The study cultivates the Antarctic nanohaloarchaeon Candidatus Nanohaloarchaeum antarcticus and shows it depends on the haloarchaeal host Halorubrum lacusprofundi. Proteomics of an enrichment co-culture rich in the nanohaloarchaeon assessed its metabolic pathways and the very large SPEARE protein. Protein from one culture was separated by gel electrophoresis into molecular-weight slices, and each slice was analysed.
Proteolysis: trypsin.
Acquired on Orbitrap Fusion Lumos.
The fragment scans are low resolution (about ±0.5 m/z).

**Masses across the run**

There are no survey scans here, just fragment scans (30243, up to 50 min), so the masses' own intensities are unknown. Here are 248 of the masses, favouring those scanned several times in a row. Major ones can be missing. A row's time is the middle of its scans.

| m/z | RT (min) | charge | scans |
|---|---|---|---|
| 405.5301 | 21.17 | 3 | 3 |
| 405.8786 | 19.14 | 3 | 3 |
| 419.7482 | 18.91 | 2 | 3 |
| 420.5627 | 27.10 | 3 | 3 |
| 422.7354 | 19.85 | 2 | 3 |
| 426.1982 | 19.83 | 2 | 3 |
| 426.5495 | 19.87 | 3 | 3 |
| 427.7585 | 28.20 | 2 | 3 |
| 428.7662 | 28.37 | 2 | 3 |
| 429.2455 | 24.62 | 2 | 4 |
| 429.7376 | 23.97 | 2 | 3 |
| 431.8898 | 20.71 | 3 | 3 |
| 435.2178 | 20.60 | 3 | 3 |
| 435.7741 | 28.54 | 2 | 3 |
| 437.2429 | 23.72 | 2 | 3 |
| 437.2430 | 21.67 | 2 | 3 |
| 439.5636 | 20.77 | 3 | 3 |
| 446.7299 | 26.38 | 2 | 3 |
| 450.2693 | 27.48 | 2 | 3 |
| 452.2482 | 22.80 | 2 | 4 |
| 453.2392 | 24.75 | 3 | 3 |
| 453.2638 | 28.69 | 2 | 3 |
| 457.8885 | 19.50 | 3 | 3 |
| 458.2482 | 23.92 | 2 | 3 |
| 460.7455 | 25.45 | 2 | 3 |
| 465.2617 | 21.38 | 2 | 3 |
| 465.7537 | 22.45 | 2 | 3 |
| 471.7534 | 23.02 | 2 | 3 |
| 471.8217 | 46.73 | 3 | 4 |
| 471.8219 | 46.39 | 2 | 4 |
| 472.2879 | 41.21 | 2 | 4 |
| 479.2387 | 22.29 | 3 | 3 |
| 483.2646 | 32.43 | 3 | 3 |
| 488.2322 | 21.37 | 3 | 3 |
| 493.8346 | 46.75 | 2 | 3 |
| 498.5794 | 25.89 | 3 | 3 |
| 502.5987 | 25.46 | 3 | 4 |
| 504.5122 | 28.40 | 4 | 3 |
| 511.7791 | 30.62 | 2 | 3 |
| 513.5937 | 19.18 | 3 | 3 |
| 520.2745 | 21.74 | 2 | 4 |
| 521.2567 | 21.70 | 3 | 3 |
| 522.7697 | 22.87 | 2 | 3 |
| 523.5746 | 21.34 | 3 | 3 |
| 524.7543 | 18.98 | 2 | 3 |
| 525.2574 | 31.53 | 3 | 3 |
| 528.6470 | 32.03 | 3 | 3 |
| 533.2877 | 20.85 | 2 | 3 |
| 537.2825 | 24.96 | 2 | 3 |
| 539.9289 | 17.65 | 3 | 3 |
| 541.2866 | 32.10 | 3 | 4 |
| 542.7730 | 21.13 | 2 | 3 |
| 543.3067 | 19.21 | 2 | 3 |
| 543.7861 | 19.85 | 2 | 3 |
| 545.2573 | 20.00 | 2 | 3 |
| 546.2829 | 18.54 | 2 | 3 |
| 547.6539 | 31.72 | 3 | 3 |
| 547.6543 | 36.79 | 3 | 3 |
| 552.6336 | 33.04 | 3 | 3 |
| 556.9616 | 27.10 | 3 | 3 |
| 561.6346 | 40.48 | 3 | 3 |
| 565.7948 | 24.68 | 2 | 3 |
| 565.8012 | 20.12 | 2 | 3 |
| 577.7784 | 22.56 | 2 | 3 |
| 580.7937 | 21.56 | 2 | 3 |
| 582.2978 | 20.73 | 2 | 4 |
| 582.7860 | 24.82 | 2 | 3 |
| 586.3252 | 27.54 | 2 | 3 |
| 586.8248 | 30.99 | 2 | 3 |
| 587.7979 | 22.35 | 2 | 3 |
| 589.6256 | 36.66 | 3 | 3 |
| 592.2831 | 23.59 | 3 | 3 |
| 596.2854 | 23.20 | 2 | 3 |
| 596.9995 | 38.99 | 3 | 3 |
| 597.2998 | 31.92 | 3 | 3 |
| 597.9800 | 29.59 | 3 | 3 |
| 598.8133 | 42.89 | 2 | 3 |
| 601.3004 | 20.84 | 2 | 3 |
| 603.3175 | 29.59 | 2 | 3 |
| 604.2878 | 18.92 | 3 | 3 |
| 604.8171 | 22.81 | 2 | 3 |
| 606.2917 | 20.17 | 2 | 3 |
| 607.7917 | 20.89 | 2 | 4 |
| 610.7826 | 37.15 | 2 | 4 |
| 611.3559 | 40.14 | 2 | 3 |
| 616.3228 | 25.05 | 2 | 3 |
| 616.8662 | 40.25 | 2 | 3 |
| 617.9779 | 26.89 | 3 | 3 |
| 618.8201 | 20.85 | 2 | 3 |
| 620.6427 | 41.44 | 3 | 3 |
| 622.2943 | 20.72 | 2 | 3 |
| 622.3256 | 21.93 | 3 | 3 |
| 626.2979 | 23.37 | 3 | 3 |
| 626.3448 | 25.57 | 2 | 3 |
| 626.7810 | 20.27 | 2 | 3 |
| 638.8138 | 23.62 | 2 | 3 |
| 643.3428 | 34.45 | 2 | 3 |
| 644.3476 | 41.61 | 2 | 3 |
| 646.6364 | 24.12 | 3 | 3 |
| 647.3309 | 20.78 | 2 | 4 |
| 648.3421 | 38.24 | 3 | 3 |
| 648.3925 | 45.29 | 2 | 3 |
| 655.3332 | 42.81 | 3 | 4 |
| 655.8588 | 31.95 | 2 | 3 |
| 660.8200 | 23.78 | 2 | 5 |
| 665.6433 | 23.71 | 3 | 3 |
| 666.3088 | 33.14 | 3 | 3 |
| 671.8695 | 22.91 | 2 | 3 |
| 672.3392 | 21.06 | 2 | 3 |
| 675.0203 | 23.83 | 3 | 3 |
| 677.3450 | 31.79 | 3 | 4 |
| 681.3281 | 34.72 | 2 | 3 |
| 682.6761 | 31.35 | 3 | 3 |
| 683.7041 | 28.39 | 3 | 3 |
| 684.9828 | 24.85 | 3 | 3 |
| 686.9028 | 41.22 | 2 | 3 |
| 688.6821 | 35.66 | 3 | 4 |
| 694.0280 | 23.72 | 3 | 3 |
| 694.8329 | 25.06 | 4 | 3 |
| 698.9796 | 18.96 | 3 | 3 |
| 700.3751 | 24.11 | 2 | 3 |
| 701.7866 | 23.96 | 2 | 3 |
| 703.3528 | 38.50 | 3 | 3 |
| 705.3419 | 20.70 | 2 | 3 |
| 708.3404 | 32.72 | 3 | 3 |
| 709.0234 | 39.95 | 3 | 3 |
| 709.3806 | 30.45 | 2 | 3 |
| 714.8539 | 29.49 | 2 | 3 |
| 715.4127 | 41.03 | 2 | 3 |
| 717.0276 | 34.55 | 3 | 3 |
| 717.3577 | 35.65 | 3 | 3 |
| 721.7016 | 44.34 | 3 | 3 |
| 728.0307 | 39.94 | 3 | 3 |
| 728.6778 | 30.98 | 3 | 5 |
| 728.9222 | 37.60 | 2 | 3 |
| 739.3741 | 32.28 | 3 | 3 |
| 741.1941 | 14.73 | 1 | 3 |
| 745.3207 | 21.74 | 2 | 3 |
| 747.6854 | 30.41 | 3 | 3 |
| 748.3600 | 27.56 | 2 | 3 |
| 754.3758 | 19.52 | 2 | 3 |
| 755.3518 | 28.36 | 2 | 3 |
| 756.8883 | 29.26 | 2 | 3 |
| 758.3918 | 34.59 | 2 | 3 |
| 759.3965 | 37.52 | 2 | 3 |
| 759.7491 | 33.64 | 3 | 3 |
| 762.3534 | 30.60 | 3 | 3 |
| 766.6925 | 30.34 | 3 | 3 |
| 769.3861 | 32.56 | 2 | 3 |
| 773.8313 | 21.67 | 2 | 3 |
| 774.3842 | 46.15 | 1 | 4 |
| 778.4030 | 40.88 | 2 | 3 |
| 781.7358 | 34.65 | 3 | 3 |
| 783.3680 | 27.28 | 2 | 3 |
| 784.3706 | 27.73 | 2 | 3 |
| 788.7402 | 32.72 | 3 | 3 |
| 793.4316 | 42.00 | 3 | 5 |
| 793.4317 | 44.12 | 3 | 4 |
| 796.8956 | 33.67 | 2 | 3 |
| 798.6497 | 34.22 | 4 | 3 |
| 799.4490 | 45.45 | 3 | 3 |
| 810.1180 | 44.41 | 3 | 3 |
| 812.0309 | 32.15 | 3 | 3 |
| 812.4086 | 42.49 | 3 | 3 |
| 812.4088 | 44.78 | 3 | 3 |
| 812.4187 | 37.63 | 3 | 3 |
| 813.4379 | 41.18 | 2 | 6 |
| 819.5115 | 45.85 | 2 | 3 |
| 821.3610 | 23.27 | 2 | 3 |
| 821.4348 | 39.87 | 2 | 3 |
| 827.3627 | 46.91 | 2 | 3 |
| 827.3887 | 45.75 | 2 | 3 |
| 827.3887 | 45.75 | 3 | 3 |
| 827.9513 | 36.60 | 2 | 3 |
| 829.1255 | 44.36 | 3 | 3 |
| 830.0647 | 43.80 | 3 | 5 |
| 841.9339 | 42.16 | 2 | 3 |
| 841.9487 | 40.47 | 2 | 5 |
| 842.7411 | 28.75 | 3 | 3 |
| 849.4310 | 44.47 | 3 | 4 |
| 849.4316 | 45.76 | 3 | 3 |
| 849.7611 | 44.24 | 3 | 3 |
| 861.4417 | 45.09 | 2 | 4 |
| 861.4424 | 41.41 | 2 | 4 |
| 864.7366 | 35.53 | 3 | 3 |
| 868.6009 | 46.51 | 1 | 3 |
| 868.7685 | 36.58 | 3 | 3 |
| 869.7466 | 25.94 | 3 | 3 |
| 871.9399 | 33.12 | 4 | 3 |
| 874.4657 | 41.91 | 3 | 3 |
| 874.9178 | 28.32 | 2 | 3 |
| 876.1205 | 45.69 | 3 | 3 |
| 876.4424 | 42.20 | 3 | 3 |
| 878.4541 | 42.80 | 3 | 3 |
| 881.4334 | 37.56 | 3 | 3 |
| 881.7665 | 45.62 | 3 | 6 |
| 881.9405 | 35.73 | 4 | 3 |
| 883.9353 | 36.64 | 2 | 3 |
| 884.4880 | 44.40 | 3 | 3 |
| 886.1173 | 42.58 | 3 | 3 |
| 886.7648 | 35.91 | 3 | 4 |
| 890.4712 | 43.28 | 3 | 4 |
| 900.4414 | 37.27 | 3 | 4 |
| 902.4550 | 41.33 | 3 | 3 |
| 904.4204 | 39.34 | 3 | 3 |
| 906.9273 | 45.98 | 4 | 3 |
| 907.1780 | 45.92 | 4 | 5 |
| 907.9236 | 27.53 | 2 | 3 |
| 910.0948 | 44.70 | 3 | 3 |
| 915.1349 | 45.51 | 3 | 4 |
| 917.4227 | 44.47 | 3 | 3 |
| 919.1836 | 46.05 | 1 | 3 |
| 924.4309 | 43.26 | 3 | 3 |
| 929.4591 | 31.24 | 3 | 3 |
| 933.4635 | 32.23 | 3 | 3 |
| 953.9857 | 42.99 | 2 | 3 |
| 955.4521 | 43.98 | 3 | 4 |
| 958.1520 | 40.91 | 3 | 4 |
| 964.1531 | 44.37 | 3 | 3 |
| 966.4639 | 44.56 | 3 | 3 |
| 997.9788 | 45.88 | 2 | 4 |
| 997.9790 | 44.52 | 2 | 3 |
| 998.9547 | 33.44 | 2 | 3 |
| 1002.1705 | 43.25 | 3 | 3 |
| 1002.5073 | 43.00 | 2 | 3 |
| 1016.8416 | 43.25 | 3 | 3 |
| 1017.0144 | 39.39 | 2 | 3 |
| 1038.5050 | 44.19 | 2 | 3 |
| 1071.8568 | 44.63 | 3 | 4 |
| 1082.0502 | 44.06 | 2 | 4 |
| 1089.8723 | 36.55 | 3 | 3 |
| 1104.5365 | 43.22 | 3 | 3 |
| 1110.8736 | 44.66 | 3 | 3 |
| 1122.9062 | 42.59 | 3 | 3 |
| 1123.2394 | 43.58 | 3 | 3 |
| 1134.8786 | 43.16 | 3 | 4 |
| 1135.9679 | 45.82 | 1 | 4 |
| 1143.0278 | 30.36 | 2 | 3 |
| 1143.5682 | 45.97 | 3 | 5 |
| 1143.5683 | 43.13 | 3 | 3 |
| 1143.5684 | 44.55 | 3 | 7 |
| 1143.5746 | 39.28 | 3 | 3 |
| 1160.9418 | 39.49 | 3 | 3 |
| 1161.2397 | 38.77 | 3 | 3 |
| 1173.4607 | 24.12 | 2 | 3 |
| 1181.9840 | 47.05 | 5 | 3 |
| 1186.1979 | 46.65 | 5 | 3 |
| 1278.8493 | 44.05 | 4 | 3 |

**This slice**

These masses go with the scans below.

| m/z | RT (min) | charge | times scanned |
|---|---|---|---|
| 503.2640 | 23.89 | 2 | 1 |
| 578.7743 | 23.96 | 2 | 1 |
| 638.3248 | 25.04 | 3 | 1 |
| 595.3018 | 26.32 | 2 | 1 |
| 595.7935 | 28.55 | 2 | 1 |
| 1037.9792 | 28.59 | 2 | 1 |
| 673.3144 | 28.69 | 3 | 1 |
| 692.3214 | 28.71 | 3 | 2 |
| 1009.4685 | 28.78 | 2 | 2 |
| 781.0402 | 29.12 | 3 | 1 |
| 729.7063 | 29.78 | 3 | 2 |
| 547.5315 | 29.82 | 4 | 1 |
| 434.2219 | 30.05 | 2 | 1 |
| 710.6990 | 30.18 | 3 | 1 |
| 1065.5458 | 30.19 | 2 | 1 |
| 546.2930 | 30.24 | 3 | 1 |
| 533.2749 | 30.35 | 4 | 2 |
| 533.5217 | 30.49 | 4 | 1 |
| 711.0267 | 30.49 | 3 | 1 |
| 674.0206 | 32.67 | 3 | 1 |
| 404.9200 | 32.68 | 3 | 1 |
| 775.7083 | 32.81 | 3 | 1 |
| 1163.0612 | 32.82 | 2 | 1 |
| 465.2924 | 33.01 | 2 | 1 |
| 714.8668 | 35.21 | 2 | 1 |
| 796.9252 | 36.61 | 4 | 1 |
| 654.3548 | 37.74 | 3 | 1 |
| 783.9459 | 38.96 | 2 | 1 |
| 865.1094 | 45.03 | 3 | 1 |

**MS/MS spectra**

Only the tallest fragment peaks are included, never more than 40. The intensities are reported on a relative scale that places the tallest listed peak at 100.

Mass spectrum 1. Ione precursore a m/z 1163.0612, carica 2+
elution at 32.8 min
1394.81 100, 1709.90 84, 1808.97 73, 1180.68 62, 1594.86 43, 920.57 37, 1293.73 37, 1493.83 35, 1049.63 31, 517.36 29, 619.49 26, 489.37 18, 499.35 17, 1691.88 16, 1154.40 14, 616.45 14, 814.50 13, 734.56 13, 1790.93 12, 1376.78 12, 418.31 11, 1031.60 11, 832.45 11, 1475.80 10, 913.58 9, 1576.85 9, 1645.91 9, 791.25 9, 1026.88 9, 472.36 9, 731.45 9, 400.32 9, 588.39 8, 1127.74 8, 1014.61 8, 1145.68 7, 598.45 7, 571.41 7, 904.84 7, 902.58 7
Assignments: y6 = 619.49; y7 +D = 734.56; y9 +GE = 920.57; y10 +E = 1049.63; y11 +M = 1180.68; y12 +L = 1293.73; y13 +T = 1394.81; y14 +V = 1493.83; y15 +T = 1594.86; y16 +D = 1709.90; y17 +V = 1808.97; y17^2 = 904.84; y20^2 +SGV = 1026.88; b5 = 418.31; b6 +V = 517.36; b7 +V = 616.45; b8 +D = 731.45; b9 +T = 832.45; b12 +VTL = 1145.68; y9-H2O = 902.58; y10-H2O = 1031.60; y13-H2O = 1376.78; y14-H2O = 1475.80; y15-H2O = 1576.85; y16-H2O = 1691.88; y17-H2O = 1790.93; b5-H2O = 400.32; b6-H2O = 499.35; b7-H2O = 598.45; b9-H2O = 814.50; b10-H2O = 913.58; b11-H2O = 1014.61; b12-H2O = 1127.74; a6 = 489.37; a7 = 588.39; parent-H2O^2 = 1154.40
Sequence: SGESGVVDTVTLMEGEDGSKLSK
Conf.: 0.99

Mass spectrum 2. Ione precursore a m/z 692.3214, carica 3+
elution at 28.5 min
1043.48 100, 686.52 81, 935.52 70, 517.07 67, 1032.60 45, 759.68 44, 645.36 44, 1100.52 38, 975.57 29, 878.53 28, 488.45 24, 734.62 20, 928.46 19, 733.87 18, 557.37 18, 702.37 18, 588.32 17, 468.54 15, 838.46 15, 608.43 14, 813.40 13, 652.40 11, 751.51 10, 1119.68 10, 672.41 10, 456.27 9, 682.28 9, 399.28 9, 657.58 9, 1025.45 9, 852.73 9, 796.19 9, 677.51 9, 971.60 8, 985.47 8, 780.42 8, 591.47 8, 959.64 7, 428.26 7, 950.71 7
Assignments: y5 = 652.40; y6 +V = 751.51; y7 +S = 838.46; y8 +P = 935.52; y8^2 = 468.54; y9 +P = 1032.60; y9^2 = 517.07; b4 = 428.26; b5 +C[Carbamidomethyl] = 588.32; b6 +G = 645.36; b8 +PA = 813.40; b9 +D = 928.46; b10 +D = 1043.48; b10-H2O = 1025.45; parent-H2O^3 = 686.52
Sequence: RGDVC[Carbamidomethyl]GPADDPPSVAE[Carbamidomethyl]TFK
Conf.: 0.65

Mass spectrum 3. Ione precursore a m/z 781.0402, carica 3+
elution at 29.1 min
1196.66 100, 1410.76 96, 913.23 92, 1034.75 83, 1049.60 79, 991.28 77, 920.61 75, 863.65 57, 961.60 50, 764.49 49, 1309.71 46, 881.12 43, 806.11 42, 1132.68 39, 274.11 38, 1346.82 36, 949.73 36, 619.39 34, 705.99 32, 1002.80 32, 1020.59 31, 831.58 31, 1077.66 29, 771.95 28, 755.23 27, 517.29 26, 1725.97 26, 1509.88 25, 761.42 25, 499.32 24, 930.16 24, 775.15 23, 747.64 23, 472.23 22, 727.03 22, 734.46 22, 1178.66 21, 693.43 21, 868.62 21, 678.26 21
Compared with scan 1, this peptide measures about 15.99 Da heavier. Recurring here: scan 1's b6, y6, y7, y9 and y10. Moved by the same mass: that scan's y11 to 1196.66, y12 to 1309.71, y13 to 1410.76, y14 to 1509.88, y16 to 1725.97.
Assignments: y6 = 619.39; y7 +D = 734.46; y9 +GE = 920.61; y10 +E = 1049.60; y11 +M[Oxidation] = 1196.66; y12 +L = 1309.71; y13 +T = 1410.76; y13^2 = 705.99; y14 +V = 1509.88; y14^2 = 755.23; y15^2 +T = 806.11; y16 +D = 1725.97; y17^2 +V = 913.23; y19^2 +GV = 991.28; y20^2 +S = 1034.75; b3 +SGE = 274.11; b6 +SGV = 517.29; y11-H2O = 1178.66; b6-H2O = 499.32; y16^2 or y8 = 863.65; parent-H2O^3 = 775.15
Sequence: SGESGVVDTVTLM[Oxidation]EGEDGSKLSK
Conf.: 0.99

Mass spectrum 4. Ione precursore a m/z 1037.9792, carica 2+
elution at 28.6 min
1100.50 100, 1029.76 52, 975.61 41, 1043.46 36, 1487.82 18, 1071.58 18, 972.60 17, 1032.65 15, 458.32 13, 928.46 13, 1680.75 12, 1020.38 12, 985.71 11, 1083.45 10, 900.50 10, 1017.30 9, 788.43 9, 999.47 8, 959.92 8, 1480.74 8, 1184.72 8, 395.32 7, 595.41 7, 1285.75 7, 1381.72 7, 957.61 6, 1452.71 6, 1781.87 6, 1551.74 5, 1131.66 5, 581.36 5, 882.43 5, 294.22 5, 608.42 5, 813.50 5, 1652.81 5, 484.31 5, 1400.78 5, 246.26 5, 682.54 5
Assignments: y2 +FK = 294.22; y3 +T = 395.32; y5 +AE = 595.41; y9 = 975.61; y14 = 1487.82; y18^2 = 959.92; b8 = 813.50; b9 +D = 928.46; b10 +D[Carbamidomethyl] = 1100.50; b13 +PPS = 1381.72; b14 +V = 1480.74; b15 +A = 1551.74; b16 +E = 1680.75; b17 +T = 1781.87; y9-H2O = 957.61; b10-NH3 = 1083.45; a9 = 900.50; a14 = 1452.71; a16 = 1652.81
Sequence: RGDVC[Carbamidomethyl]GPADD[Carbamidomethyl]PPSVAETFK
Conf.: 0.65
Alternative assignments: RGDVC[Carbamidomethyl]GPAD[Carbamidomethyl]DPPSVAETFK, probability 0.05
The fragments leave the site open.

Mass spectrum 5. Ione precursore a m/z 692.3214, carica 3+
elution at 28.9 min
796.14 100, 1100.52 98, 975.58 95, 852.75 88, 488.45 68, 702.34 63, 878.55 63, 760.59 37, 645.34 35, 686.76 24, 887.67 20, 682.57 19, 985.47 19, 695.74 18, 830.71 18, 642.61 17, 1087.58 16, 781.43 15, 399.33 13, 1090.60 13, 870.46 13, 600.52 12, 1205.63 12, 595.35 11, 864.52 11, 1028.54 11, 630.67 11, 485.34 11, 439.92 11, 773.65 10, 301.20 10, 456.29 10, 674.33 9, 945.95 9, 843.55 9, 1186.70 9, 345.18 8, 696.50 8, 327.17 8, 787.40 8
Assignments: y5 = 595.35; y7 +SV = 781.43; y8 +P = 878.55; y8^2 = 439.92; y9 +P = 975.58; y9^2 = 488.45; y10 +D = 1090.60; y11 +D = 1205.63; y15^2 = 796.14; b4 = 485.34; b5 +C[Carbamidomethyl] = 645.34; b6 +G = 702.34; b8 +PA = 870.46; b9 +D = 985.47; b10 +D = 1100.52; b13-H2O^2 = 682.57; a6 = 674.33
Sequence: [Carbamidomethyl]-RGDVC[Carbamidomethyl]GPADDPPSVAETFK
Conf.: 0.65
Alternative assignments: RGD[Carbamidomethyl]VC[Carbamidomethyl]GPADDPPSVAETFK, probability 0.10
The fragments leave the site open.

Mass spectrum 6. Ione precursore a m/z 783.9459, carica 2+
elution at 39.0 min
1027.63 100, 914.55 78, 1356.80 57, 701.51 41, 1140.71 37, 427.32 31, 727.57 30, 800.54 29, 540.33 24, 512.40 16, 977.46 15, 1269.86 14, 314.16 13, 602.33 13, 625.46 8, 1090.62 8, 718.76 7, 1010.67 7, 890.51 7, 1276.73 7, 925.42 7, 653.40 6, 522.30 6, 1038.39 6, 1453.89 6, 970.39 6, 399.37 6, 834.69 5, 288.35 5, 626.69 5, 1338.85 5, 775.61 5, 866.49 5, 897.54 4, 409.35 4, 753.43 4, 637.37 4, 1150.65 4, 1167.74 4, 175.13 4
Assignments: y1 +R = 175.13; y2 +I = 288.35; y5 +NAE = 602.33; y6 +V = 701.51; y7 +V = 800.54; y8 +N = 914.55; y9 +L = 1027.63; y10 +I = 1140.71; y11 +E = 1269.86; y12 +S = 1356.80; y13 +P = 1453.89; y13^2 = 727.57; b4 = 427.32; b5 +I = 540.33; b6 +L = 653.40; b8 +NV = 866.49; b11 +VNA = 1150.65; y8-NH3 = 897.54; y9-NH3 = 1010.67; y12-H2O = 1338.85; b4-H2O = 409.35; b5-H2O = 522.30; a5 = 512.40; a6 = 625.46
Sequence: LPSEILNVVNAEIR
Conf.: 0.99

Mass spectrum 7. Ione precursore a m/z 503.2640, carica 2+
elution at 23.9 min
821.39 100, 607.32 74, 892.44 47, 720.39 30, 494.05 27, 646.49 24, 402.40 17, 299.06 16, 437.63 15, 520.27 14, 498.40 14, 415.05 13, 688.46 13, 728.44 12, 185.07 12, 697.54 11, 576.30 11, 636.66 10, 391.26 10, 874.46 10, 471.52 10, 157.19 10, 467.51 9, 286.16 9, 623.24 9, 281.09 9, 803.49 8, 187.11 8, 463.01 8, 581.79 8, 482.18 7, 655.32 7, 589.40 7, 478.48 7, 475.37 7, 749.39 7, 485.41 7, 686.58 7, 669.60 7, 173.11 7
Assignments: y3 +SER = 391.26; y4 +E = 520.27; y5 +S = 607.32; y6 +L = 720.39; y7 +T = 821.39; y8 +A = 892.44; b2 +IA = 185.07; b3 +T = 286.16; y5-H2O = 589.40; y7-H2O^2 = 402.40; y8-H2O = 874.46; a2 = 157.19; y7-H2O or a8 = 803.49
Sequence: IATLSESER
Conf.: 0.99

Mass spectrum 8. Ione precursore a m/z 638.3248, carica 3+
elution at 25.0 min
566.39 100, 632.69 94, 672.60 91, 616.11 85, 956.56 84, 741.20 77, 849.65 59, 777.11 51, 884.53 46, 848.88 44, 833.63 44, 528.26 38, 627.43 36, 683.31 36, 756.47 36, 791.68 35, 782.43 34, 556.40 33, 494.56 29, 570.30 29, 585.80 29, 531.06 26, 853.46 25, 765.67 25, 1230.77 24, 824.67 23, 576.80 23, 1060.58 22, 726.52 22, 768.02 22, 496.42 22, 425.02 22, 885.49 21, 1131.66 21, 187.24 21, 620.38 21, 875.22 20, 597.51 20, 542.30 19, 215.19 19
Assignments: y7^2 = 425.02; y9 +PD = 1060.58; y9^2 = 531.06; y10 +A = 1131.66; y10^2 = 566.39; y11 +V = 1230.77; y11^2 = 616.11; y12^2 +L = 672.60; y13^2 +H = 741.20; y13^3 = 494.56; y14^2 +T = 791.68; y14^3 = 528.26; y15^2 +D = 848.88; b5 = 570.30; b6 +L = 683.31; b7 +V = 782.43; b8 +A = 853.46; b13^2 = 726.52; b14^2 +T = 777.11; b15^2 +L = 833.63; b15^3 = 556.40; b14-H2O^2 = 768.02; b15-H2O^2 = 824.67; b16-H2O^2 = 875.22; a5 = 542.30; parent-H2O^3 = 632.69
Sequence: SEDTHLVAPDRTETLTK
Conf.: 0.99

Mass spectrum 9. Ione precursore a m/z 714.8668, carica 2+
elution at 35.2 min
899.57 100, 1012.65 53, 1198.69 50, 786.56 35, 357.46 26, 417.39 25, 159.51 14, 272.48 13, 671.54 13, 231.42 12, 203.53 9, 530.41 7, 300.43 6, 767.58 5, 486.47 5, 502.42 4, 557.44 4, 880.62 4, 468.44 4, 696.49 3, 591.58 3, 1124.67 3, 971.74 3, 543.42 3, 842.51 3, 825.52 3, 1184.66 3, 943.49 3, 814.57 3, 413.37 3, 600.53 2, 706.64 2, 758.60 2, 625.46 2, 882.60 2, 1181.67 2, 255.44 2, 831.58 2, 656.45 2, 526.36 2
Assignments: y3 +PLK = 357.46; y4 +E = 486.47; y5 +A = 557.44; y6 +N = 671.54; y7 +D = 786.56; y8 +L = 899.57; y9 +I = 1012.65; y10 +W = 1198.69; b2 +TE = 231.42; b3 +W = 417.39; b4 +I = 530.41; b6 +LD = 758.60; b8 +NA = 943.49; y4-H2O = 468.44; y8-NH3 = 882.60; y10-NH3 = 1181.67; b5-H2O = 625.46; a2 = 203.53; a4 = 502.42; immonium W = 159.51
Sequence: TEWILDNAEPLK
Conf.: 0.90

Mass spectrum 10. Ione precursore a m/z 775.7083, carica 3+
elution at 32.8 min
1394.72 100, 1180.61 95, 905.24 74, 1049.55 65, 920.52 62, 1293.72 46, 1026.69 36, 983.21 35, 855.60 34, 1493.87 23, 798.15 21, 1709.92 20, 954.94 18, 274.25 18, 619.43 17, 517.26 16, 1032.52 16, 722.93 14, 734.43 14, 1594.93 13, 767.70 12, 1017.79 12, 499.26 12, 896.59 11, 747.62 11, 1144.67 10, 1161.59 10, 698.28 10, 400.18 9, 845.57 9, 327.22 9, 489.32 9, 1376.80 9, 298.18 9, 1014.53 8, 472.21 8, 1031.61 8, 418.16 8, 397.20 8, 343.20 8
The same neutral mass as scan 1, at another charge and at about the same time. Shared peaks include that scan's y11, y12, y13, y14, y15, y16, y17^2 and y20^2.
Assignments: y6 = 619.43; y7 +D = 734.43; y9 +GE = 920.52; y10 +E = 1049.55; y11 +M = 1180.61; y12 +L = 1293.72; y13 +T = 1394.72; y13^2 = 698.28; y14 +V = 1493.87; y14^2 = 747.62; y15 +T = 1594.93; y15^2 = 798.15; y16 +D = 1709.92; y16^2 = 855.60; y17^2 +V = 905.24; y18^2 +V = 954.94; y19^2 +G = 983.21; y20^2 +S = 1026.69; b3 +SGE = 274.25; b5 +SG = 418.16; b6 +V = 517.26; b11 = 1032.52; y10-H2O = 1031.61; y20-H2O^2 = 1017.79; b4-H2O = 343.20; b5-H2O = 400.18; b6-H2O = 499.26; b11-H2O = 1014.53; b15-H2O^2 = 722.93; a6 = 489.32
Sequence: SGESGVVDTVTLMEGEDGSKLSK
Conf.: 0.99

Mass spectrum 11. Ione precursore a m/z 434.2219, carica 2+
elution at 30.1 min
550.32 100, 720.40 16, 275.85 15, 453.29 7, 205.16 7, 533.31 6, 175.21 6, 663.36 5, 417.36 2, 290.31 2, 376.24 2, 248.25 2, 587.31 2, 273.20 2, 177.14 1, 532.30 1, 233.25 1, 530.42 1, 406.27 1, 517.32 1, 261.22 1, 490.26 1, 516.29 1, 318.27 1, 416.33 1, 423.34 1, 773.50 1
Assignments: y1 +R = 175.21; y3 +YD = 453.29; y4 +P = 550.32; y4^2 = 275.85; y5 +I = 663.36; y6 +G = 720.40; b2 +FG = 205.16; y4-NH3 = 533.31
Sequence: FGIPYDR
Conf.: 0.99

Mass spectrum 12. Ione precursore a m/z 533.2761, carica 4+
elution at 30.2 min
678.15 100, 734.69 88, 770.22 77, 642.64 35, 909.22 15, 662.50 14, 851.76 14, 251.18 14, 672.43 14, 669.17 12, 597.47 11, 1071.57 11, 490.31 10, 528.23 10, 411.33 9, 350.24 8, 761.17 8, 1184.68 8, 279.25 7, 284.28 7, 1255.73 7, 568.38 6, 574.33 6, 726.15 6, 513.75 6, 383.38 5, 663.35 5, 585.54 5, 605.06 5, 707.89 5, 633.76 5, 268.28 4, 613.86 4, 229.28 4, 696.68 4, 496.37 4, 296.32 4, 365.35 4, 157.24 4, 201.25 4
Assignments: y2 +HK = 284.28; y3 +V = 383.38; y4 +L = 496.37; y5 +T = 597.47; y6 +V = 696.68; y9^2 +RDS = 528.23; y10^2 +D = 585.54; y11^2 +N = 642.64; y12^2 +A = 678.15; y13^2 +L = 734.69; y13^3 = 490.31; y14^2 +A = 770.22; y14^3 = 513.75; y15^2 +Y = 851.76; y16^2 +D = 909.22; b2 +EA = 201.25; y3-H2O = 365.35; y14-H2O^2 = 761.17; b4-H2O = 411.33; b5-H2O = 574.33; y12-H2O^2 or y12-NH3^2 = 669.17
Sequence: EAIDYALANDRDSVTLVHK
Conf.: 0.99

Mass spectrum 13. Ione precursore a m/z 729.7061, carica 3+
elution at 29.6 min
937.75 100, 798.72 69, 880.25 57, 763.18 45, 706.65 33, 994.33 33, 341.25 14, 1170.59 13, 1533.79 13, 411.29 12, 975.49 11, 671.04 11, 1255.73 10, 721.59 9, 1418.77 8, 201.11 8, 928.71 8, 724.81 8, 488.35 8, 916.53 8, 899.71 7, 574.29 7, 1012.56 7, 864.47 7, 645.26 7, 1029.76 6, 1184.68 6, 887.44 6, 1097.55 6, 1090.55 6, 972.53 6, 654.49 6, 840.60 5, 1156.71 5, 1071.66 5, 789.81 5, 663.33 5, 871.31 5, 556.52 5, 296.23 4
Relative to scan 12, this peptide measures about 57.02 Da heavier. Recurring here: scan 12's b2. Moved by the same mass, divided by the ion's charge: that scan's y2 to 341.25, y5 to 654.49, y9^2 to 556.52, y11^2 to 671.04, y12^2 to 706.65.
Assignments: y2 +H[Carbamidomethyl]K = 341.25; y5 +TLV = 654.49; y7 +SV = 840.60; y9^2 +RD = 556.52; y11^2 +ND = 671.04; y12^2 +A = 706.65; y13^2 +L = 763.18; y14^2 +A = 798.72; y15^2 +Y = 880.25; y16^2 +D = 937.75; y17^2 +I = 994.33; y18^2 +A = 1029.76; b2 +EA = 201.11; b6 = 663.33; b14 = 1533.79; y16-H2O^2 = 928.71; b3-H2O = 296.23; b4-H2O = 411.29; b5-H2O = 574.29; b6-H2O = 645.26
Sequence: EAIDYALANDRDSVTLVH[Carbamidomethyl]K
Conf.: 0.75

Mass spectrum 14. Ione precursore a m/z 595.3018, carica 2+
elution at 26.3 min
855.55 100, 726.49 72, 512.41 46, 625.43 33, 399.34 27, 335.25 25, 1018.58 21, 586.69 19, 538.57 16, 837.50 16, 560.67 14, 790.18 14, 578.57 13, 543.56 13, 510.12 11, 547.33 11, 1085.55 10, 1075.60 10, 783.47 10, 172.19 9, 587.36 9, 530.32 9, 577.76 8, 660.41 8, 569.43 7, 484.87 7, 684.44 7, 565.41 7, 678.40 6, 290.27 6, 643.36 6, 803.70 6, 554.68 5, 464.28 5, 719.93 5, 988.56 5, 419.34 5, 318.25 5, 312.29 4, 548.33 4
Assignments: y2 +HR = 312.29; y3 +S = 399.34; y4 +I = 512.41; y5 +I = 625.43; y6 +T = 726.49; y7 +E = 855.55; y8 +Y = 1018.58; y8^2 = 510.12; y9 +G = 1075.60; y9^2 = 538.57; b2 +NG = 172.19; b3 +Y = 335.25; b4 +E = 464.28; b5 +T = 565.41; b6 +I = 678.40; y7-H2O = 837.50; y7-H2O^2 = 419.34; b3-NH3 = 318.25; b5-H2O = 547.33; b6-H2O = 660.41; parent-H2O^2 = 586.69
Sequence: NGYETIISHR
Conf.: 0.99

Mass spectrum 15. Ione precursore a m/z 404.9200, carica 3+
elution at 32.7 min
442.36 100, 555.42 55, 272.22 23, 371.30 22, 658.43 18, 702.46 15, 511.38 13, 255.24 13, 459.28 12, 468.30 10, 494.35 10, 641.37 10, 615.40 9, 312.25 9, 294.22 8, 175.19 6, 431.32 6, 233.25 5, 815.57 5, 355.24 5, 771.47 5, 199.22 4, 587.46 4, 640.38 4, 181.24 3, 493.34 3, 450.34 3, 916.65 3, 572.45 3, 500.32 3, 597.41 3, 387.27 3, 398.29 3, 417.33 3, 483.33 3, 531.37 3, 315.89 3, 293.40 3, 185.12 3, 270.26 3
Assignments: y1 +R = 175.19; y2 +P = 272.22; y3 +V = 371.30; y4 +A = 442.36; y5 +L = 555.42; y6 +F = 702.46; y7 +L = 815.57; y8 +T = 916.65; y8^2 = 459.28; b4 = 398.29; b5 +L = 511.38; b6 +F = 658.43; b7 +L = 771.47; y2-NH3 = 255.24; b5-H2O = 493.34; b5-NH3 = 494.35; b6-H2O = 640.38; b6-NH3 = 641.37
Sequence: AKPTLFLAVPR
Conf.: 0.99

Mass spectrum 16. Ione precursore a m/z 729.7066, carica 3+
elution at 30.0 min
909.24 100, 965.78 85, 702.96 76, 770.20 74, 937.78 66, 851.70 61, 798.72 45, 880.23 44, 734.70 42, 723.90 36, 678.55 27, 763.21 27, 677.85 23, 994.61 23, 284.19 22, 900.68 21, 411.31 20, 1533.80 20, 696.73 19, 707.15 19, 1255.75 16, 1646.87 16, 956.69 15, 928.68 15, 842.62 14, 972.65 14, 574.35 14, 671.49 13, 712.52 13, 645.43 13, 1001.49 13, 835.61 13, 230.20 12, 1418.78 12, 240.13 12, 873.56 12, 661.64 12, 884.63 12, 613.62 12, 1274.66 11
Compared with scan 12, this peptide measures about 57.02 Da heavier. Shared peaks include that scan's y2, y6, y12^2, y13^2, y14^2, y15^2 and y16^2.
Assignments: y2 +HK = 284.19; y6 = 696.73; y12^2 = 677.85; y13^2 +L = 734.70; y14^2 +A = 770.20; y15^2 +Y = 851.70; y16^2 +D = 909.24; y17^2 +I = 965.78; b11^2 = 645.43; b12^2 +D = 702.96; y15-H2O^2 = 842.62; y17-H2O^2 = 956.69; b2-H2O = 240.13; a2 = 230.20; y18^2 or b9-NH3 = 1001.49; parent-H2O^3 = 723.90
Sequence: E[Carbamidomethyl]AIDYALANDRDSVTLVHK
Conf.: 0.55
Alternative assignments: [Carbamidomethyl]-EAIDYALANDRDSVTLVHK, probability 0.05
The fragments leave the site open.

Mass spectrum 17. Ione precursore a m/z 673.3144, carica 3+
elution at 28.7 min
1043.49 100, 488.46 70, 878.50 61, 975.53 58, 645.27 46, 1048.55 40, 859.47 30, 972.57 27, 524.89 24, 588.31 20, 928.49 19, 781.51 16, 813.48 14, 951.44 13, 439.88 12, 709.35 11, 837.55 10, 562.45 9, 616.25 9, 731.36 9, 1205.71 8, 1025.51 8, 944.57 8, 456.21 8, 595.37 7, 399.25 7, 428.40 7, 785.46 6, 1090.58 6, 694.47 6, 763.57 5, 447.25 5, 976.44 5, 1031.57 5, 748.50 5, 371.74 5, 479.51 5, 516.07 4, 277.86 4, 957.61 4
Assignments: y5 = 595.37; y6 +V = 694.47; y7 +S = 781.51; y8 +P = 878.50; y8^2 = 439.88; y9 +P = 975.53; y9^2 = 488.46; y10 +D = 1090.58; y11 +D = 1205.71; b4 = 428.40; b5 +C[Carbamidomethyl] = 588.31; b6 +G = 645.27; b7^2 +P = 371.74; b8 +A = 813.48; b9 +D = 928.49; b10 +D = 1043.49; y7-H2O = 763.57; y9-H2O = 957.61; y9-H2O^2 = 479.51; b10-H2O = 1025.51; a8 = 785.46; y9 13C = 976.44
Sequence: RGDVC[Carbamidomethyl]GPADDPPSVAETFK
Conf.: 0.99

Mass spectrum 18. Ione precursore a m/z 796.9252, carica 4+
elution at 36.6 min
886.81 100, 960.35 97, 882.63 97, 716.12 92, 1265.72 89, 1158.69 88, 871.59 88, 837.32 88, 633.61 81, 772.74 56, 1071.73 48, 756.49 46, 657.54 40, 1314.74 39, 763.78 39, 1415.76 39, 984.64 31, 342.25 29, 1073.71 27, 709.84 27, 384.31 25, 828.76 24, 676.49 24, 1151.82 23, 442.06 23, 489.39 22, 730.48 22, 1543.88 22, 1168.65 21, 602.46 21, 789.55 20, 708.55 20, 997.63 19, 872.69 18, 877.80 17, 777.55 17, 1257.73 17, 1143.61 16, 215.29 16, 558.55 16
Assignments: y6 = 657.54; y8 +PQ = 882.63; y8^2 = 442.06; y9 +D = 997.63; y11 +GN = 1168.65; y12 +P = 1265.72; y12^2 = 633.61; y14^2 +VF = 756.49; b6 = 676.49; b7 +I = 789.55; b14 = 1543.88; b14^2 = 772.74; b15^2 +E = 837.32; b15^3 = 558.55; b16^2 +V = 886.81; b17^2 +F = 960.35; b21^2 = 1151.82; y3-NH3 = 342.25; b14-H2O^2 = 763.78; b16-H2O^2 = 877.80
Sequence: HRAPVDIKLVEGLDEVFPGNDPQLQGALR picked at isotope +1
Conf.: 0.75
Alternative assignments: HRAPVDIKLVEGLDEVFPGN[Deamidated]DPQLQGALR, probability 0.15
A deamidated peptide is hard to tell from a heavier isotope of the unmodified one.

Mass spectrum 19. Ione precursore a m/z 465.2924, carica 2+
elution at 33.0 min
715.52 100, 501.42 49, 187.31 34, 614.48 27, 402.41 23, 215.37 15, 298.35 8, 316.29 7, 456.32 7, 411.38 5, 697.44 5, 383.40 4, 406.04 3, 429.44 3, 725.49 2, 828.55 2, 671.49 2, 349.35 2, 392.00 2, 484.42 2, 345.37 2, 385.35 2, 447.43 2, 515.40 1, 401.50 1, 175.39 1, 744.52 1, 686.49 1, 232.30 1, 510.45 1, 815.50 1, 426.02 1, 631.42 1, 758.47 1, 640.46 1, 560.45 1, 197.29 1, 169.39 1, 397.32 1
Assignments: y3 +LGR = 345.37; y4 +G = 402.41; y5 +V = 501.42; y6 +I = 614.48; y7 +T = 715.52; y8 +L = 828.55; b2 +TL = 215.37; b3 +T = 316.29; b4 +I = 429.44; y7-H2O = 697.44; y7-H2O^2 = 349.35; y8-H2O^2 = 406.04; b3-H2O = 298.35; b4-H2O = 411.38; a2 = 187.31; parent-H2O^2 = 456.32
Sequence: TLTIVGLGR
Conf.: 0.99

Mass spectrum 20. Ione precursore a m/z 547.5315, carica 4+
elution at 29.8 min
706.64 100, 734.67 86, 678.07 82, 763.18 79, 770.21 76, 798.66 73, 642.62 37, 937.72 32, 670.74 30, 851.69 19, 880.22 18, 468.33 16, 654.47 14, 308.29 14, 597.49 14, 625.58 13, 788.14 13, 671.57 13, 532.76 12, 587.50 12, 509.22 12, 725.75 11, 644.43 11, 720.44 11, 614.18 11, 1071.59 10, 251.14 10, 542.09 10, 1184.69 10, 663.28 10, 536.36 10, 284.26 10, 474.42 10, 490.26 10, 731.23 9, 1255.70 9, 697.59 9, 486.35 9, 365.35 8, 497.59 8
Assignments: nothing assigned
Sequence: unknown

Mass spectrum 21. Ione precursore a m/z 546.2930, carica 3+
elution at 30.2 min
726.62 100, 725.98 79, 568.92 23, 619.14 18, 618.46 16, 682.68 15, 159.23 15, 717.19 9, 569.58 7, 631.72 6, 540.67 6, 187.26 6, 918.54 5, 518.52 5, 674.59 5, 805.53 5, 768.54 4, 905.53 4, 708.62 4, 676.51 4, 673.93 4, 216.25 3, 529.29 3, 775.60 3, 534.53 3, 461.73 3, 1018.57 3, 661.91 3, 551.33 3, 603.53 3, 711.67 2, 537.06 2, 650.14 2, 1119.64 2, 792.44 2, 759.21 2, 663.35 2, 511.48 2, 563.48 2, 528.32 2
Assignments: y4 = 551.33; y7^2 +LEE = 461.73; y8^2 +L = 518.52; y9^2 +T = 568.92; y10^2 +V = 618.46; y11^2 +Q = 682.68; y12^2 +S = 725.98; y13^2 +V = 775.60; b2 +SV = 187.26; y5-NH3 = 663.35; y6-NH3 = 792.44; y8-NH3 = 1018.57; b11-H2O^2 = 563.48; a2 = 159.23; y12-H2O^2 or y12-NH3^2 = 717.19
Sequence: SVSQVTLLEEGYRR
Conf.: 0.99

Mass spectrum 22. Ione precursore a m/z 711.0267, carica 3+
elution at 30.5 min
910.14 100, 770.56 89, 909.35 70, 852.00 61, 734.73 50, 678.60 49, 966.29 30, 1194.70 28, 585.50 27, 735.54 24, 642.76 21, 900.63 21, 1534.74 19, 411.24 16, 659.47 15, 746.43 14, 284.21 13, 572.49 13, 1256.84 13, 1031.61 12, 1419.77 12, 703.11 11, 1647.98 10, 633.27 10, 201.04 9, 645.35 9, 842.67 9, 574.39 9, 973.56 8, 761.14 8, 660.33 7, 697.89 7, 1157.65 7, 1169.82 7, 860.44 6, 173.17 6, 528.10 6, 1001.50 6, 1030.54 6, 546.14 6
Relative to scan 12, this peptide measures about 0.98 Da heavier. Recurring here: that scan's y9^2, y10^2, y11^2, y12^2, y13^2, y14^2, y15^2 and y16^2.
Assignments: y2 +HK = 284.21; y9^2 = 528.10; y10 +D = 1169.82; y10^2 = 585.50; y11^2 +N[Deamidated] = 642.76; y12^2 +A = 678.60; y13^2 +L = 734.73; y14^2 +A = 770.56; y15^2 +Y = 852.00; y16^2 +D = 909.35; y17^2 +I = 966.29; y18^2 +A = 1001.50; b2 +EA = 201.04; b14 = 1534.74; y16-H2O^2 = 900.63; b4-H2O = 411.24; b5-H2O = 574.39; b6-H2O = 645.35; a2 = 173.17
Sequence: EAIDYALAN[Deamidated]DRDSVTLVHK
Conf.: 0.95

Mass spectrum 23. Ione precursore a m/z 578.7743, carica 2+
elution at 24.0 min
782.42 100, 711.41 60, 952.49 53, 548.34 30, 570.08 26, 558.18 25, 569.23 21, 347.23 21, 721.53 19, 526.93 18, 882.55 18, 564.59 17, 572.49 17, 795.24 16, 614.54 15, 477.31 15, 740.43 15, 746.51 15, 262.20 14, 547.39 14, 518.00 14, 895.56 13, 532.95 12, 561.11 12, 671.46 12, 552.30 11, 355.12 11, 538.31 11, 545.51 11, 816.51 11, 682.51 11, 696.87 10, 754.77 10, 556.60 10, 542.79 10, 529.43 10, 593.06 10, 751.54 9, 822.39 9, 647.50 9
Assignments: y4 = 477.31; y5 +A = 548.34; y6 +Y = 711.41; y7 +A = 782.42; y8 +I = 895.56; y9 +G = 952.49; b3 +GM[Oxidation]G = 262.20; a4 = 347.23; parent-H2O^2 = 570.08
Sequence: GM[Oxidation]GIAYATSNR
Conf.: 0.99

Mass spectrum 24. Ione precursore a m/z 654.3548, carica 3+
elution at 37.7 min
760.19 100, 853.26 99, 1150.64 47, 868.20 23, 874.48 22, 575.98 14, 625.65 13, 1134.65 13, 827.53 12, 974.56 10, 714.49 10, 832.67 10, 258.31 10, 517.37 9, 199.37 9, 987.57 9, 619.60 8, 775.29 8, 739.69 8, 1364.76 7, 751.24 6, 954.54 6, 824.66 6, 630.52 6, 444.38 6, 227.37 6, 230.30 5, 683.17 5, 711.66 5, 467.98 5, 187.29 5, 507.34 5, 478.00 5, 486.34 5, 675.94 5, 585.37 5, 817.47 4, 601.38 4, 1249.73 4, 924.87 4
Assignments: y6 = 817.47; y7 +H = 954.54; y7^2 = 478.00; y9 +PV = 1150.64; y9^2 = 575.98; y10 +V = 1249.73; y10^2 = 625.65; y11 +D = 1364.76; y11^2 = 683.17; y12^2 +L = 739.69; y13^2 +A = 775.29; y13^3 = 517.37; y14^2 +D = 832.67; y15^2 +A = 868.20; y16^2 +L = 924.87; b2 +LL = 227.37; b15-H2O^2 = 827.53; a2 = 199.37
Sequence: LLADALDVPVHEVWIDR
Conf.: 0.99

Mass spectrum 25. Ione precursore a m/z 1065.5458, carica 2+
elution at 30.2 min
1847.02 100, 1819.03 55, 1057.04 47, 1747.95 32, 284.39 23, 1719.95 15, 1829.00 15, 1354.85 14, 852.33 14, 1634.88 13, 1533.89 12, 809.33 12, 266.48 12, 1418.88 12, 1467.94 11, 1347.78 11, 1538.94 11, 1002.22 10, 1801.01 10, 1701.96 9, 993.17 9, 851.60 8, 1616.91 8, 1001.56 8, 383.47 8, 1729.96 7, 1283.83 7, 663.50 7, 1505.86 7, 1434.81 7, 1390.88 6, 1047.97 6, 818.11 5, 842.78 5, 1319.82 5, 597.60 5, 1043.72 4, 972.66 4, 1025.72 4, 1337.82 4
The same neutral mass as scan 12, in a different charge state and at about the same time. Shared peaks include scan 12's y2, y3, y5 and y15^2.
Assignments: y2 +HK = 284.39; y3 +V = 383.47; y5 +TL = 597.60; y11 = 1283.83; y12 +A = 1354.85; y13 +L = 1467.94; y14 +A = 1538.94; y15 +Y = 1701.96; y15^2 = 851.60; b6 = 663.50; b12 = 1347.78; b13 +S = 1434.81; b14 +V = 1533.89; b15 +T = 1634.88; b15^2 = 818.11; b16 +L = 1747.95; b17 +V = 1847.02; y12-NH3 = 1337.82; y15-H2O^2 = 842.78; b15-H2O = 1616.91; b16-H2O = 1729.96; b17-H2O = 1829.00; a12 = 1319.82; a14 = 1505.86; a16 = 1719.95; a17 = 1819.03; parent-H2O^2 = 1057.04
Sequence: EAIDYALANDRDSVTLVHK
Conf.: 0.99

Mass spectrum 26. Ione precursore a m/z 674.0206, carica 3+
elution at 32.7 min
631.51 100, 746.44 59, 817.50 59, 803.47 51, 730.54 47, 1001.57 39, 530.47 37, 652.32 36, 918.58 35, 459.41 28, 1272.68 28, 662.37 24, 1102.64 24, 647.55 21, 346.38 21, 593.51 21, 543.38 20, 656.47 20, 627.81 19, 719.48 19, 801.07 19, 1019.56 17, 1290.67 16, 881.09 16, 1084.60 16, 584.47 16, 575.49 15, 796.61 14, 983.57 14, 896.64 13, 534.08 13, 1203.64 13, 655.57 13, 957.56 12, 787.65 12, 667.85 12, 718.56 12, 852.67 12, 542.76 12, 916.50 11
Assignments: y3 +GNR = 346.38; y4 +L = 459.41; y5 +A = 530.47; y6 +T = 631.51; y7 +V = 730.54; y8 +S = 817.50; y9 +T = 918.58; y10 +T = 1019.56; y17^2 = 896.64; b6 = 746.44; b7 +G = 803.47; b9 +PT = 1001.57; b10 +T = 1102.64; b11 +T = 1203.64; b12 +S = 1290.67; b9-H2O = 983.57; b10-H2O = 1084.60; b11-H2O^2 = 593.51; b12-H2O = 1272.68
Sequence: DLDRFVGPTTTSVTALGNR
Conf.: 0.99

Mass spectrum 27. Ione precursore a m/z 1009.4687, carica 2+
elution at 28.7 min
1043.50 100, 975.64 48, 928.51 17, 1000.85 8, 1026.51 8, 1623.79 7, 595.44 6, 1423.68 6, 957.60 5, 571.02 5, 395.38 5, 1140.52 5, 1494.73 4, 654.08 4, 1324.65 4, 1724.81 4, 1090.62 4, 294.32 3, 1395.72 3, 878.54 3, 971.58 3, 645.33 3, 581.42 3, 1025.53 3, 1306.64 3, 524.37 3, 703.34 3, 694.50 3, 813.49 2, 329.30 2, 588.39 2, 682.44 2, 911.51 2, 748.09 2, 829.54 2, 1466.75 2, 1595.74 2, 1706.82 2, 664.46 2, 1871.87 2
Same neutral mass as scan 17, in a different charge state and at about the same time. Shared peaks include that scan's b8, b9, b10, y5, y6, y8, y9 and y10.
Assignments: y2 +FK = 294.32; y3 +T = 395.38; y4 +E = 524.37; y5 +A = 595.44; y6 +V = 694.50; y8 +PS = 878.54; y9 +P = 975.64; y10 +D = 1090.62; b3 +RGD = 329.30; b5 +VC[Carbamidomethyl] = 588.39; b6 +G = 645.33; b8 +PA = 813.49; b9 +D = 928.51; b10 +D = 1043.50; b11 +P = 1140.52; b11^2 = 571.02; b13 +PS = 1324.65; b14 +V = 1423.68; b15 +A = 1494.73; b16 +E = 1623.79; b17 +T = 1724.81; b18 +F = 1871.87; y9-H2O = 957.60; b9-NH3 = 911.51; b10-H2O = 1025.53; b10-NH3 = 1026.51; b13-H2O = 1306.64; b17-H2O = 1706.82; a14 = 1395.72; a15 = 1466.75; a16 = 1595.74; parent-H2O^2 = 1000.85
Sequence: RGDVC[Carbamidomethyl]GPADDPPSVAETFK
Conf.: 0.99

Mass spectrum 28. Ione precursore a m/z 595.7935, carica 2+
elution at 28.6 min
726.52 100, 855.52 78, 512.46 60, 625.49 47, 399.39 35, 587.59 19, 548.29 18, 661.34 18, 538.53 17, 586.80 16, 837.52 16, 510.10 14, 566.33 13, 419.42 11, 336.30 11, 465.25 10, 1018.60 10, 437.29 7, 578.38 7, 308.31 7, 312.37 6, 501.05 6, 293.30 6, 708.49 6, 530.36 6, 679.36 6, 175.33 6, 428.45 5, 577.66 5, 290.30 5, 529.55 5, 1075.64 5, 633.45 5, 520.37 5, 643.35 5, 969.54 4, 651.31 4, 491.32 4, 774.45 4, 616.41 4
Against scan 14, this peptide measures about 0.98 Da heavier. The peaks in common include that scan's y4, y5, y6, y7, y8, y8^2, y9 and y9^2.
Assignments: y1 +R = 175.33; y2 +H = 312.37; y3 +S = 399.39; y4 +I = 512.46; y5 +I = 625.49; y6 +T = 726.52; y7 +E = 855.52; y7^2 = 428.45; y8 +Y = 1018.60; y8^2 = 510.10; y9 +G = 1075.64; y9^2 = 538.53; b3 +N[Deamidated]GY = 336.30; b4 +E = 465.25; b5 +T = 566.33; b6 +I = 679.36; y6-H2O = 708.49; y7-H2O = 837.52; y7-H2O^2 = 419.42; b5-H2O = 548.29; b6-H2O = 661.34; b7-H2O = 774.45; a3 = 308.31; a4 = 437.29; a6 = 651.31; parent-H2O^2 = 586.80
Sequence: N[Deamidated]GYETIISHR
Conf.: 0.99

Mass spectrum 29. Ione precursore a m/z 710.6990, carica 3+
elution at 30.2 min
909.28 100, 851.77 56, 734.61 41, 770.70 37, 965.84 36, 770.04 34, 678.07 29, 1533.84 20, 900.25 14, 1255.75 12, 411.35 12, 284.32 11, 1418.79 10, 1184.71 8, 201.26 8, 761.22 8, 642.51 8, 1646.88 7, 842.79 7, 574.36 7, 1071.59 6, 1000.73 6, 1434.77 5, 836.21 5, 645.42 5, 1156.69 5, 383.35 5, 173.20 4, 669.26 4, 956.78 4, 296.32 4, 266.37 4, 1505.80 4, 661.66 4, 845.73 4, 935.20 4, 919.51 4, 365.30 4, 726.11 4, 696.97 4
Same neutral mass as scan 12, in a different charge state and at about the same time. Recurring here: that scan's y2, y3, y11^2, y12^2, y13^2, y14^2, y15^2 and y16^2.
Assignments: y2 +HK = 284.32; y3 +V = 383.35; y11^2 = 642.51; y12^2 +A = 678.07; y13^2 +L = 734.61; y14^2 +A = 770.04; y15^2 +Y = 851.77; y16^2 +D = 909.28; y17^2 +I = 965.84; b2 +EA = 201.26; b13 = 1434.77; b14 +V = 1533.84; y2-H2O = 266.37; y3-H2O = 365.30; y14-H2O^2 = 761.22; y15-H2O^2 = 842.79; y16-H2O^2 = 900.25; y17-H2O^2 = 956.78; b3-H2O = 296.32; b4-H2O = 411.35; b5-H2O = 574.36; b6-H2O = 645.42; a2 = 173.20
Sequence: EAIDYALANDRDSVTLVHK
Conf.: 0.99

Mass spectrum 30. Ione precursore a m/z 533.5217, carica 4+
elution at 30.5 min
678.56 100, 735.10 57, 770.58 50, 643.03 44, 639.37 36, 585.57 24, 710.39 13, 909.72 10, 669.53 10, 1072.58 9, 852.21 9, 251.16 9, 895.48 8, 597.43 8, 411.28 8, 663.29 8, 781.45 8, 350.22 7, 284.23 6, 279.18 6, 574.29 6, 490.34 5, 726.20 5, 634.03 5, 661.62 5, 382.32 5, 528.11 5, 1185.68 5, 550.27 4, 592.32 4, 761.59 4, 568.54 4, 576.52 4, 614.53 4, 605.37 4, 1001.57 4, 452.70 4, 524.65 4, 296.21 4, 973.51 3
Same neutral mass as scan 22, at another charge and at about the same time. The peaks in common include that scan's y10^2, y11^2, y12^2, y13^2, y14^2, y15^2, y16^2 and y18^2.
Assignments: y2 +HK = 284.23; y5 +TLV = 597.43; y9^2 = 528.11; y10^2 +D = 585.57; y11^2 +N[Deamidated] = 643.03; y12^2 +A = 678.56; y12^3 = 452.70; y13^2 +L = 735.10; y14^2 +A = 770.58; y15^2 +Y = 852.21; y15^3 = 568.54; y16^2 +D = 909.72; y18^2 +AI = 1001.57; b5 = 592.32; b6 +A = 663.29; y10-H2O^2 = 576.52; y11-H2O^2 = 634.03; y12-H2O^2 = 669.53; y14-H2O^2 = 761.59; b3-H2O = 296.21; b4-H2O = 411.28; b5-H2O = 574.29
Sequence: EAIDYALAN[Deamidated]DRDSVTLVHK
Conf.: 0.90

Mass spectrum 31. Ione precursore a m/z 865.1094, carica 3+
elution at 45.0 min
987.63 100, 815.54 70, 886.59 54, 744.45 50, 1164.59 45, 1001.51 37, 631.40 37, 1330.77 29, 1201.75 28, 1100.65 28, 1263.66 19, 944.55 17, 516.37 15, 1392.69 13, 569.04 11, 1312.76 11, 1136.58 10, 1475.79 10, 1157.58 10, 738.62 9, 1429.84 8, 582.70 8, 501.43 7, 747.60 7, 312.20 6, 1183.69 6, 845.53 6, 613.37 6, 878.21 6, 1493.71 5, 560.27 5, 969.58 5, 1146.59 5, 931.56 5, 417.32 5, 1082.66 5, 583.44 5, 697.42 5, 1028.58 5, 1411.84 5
Assignments: y3 +IER = 417.32; y4 +V = 516.37; y5 +D = 631.40; y7 +AL = 815.54; y8 +A = 886.59; y9 +T = 987.63; y10 +L = 1100.65; y11 +T = 1201.75; y12 +E = 1330.77; y13 +V = 1429.84; b5 = 560.27; b9 = 944.55; b10 +G = 1001.51; b10^2 = 501.43; b11 +Y = 1164.59; b11^2 = 582.70; b12 +V = 1263.66; b13 +E = 1392.69; b14 +T = 1493.71; b14^2 = 747.60; y9-H2O = 969.58; y10-H2O = 1082.66; y11-H2O = 1183.69; y12-H2O = 1312.76; y13-H2O = 1411.84; b11-H2O = 1146.59; b14-H2O = 1475.79; b14-H2O^2 = 738.62; b16-H2O^2 = 845.53; y6 or b7 = 744.45; a11 or b22-H2O^2 = 1136.58
Sequence: SFHSTAIAEGYVETLTAALDVIER
Conf.: 0.99

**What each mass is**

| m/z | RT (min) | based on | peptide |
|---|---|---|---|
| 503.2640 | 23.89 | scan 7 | IATLSESER |
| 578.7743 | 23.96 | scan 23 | GM[Oxidation]GIAYATSNR |
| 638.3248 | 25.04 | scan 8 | SEDTHLVAPDRTETLTK |
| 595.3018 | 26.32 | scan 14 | NGYETIISHR |
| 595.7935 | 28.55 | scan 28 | N[Deamidated]GYETIISHR |
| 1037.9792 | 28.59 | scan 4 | RGDVC[Carbamidomethyl]GPADD[Carbamidomethyl]PPSVAETFK (uncertain) |
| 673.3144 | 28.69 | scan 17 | RGDVC[Carbamidomethyl]GPADDPPSVAETFK |
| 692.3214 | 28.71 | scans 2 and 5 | RGDVC[Carbamidomethyl]GPADDPPSVAE[Carbamidomethyl]TFK (uncertain) |
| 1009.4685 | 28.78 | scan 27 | RGDVC[Carbamidomethyl]GPADDPPSVAETFK |
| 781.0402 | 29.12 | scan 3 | SGESGVVDTVTLM[Oxidation]EGEDGSKLSK |
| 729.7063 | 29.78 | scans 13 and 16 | EAIDYALANDRDSVTLVH[Carbamidomethyl]K (uncertain) |
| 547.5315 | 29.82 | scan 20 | no label |
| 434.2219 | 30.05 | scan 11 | FGIPYDR |
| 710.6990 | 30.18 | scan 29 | EAIDYALANDRDSVTLVHK |
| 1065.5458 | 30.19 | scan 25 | EAIDYALANDRDSVTLVHK |
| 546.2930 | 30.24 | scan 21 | SVSQVTLLEEGYRR |
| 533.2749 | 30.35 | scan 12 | EAIDYALANDRDSVTLVHK |
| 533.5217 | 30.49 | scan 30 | EAIDYALAN[Deamidated]DRDSVTLVHK |
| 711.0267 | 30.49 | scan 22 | EAIDYALAN[Deamidated]DRDSVTLVHK |
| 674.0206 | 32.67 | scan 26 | DLDRFVGPTTTSVTALGNR |
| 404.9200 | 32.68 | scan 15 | AKPTLFLAVPR |
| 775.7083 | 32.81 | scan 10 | SGESGVVDTVTLMEGEDGSKLSK |
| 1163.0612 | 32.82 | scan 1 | SGESGVVDTVTLMEGEDGSKLSK |
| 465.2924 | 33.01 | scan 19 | TLTIVGLGR |
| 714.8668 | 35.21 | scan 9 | TEWILDNAEPLK |
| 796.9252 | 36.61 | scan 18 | HRAPVDIKLVEGLDEVFPGNDPQLQGALR picked at isotope +1 (uncertain) |
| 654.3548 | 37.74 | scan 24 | LLADALDVPVHEVWIDR |
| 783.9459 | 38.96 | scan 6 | LPSEILNVVNAEIR |
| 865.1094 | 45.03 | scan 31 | SFHSTAIAEGYVETLTAALDVIER |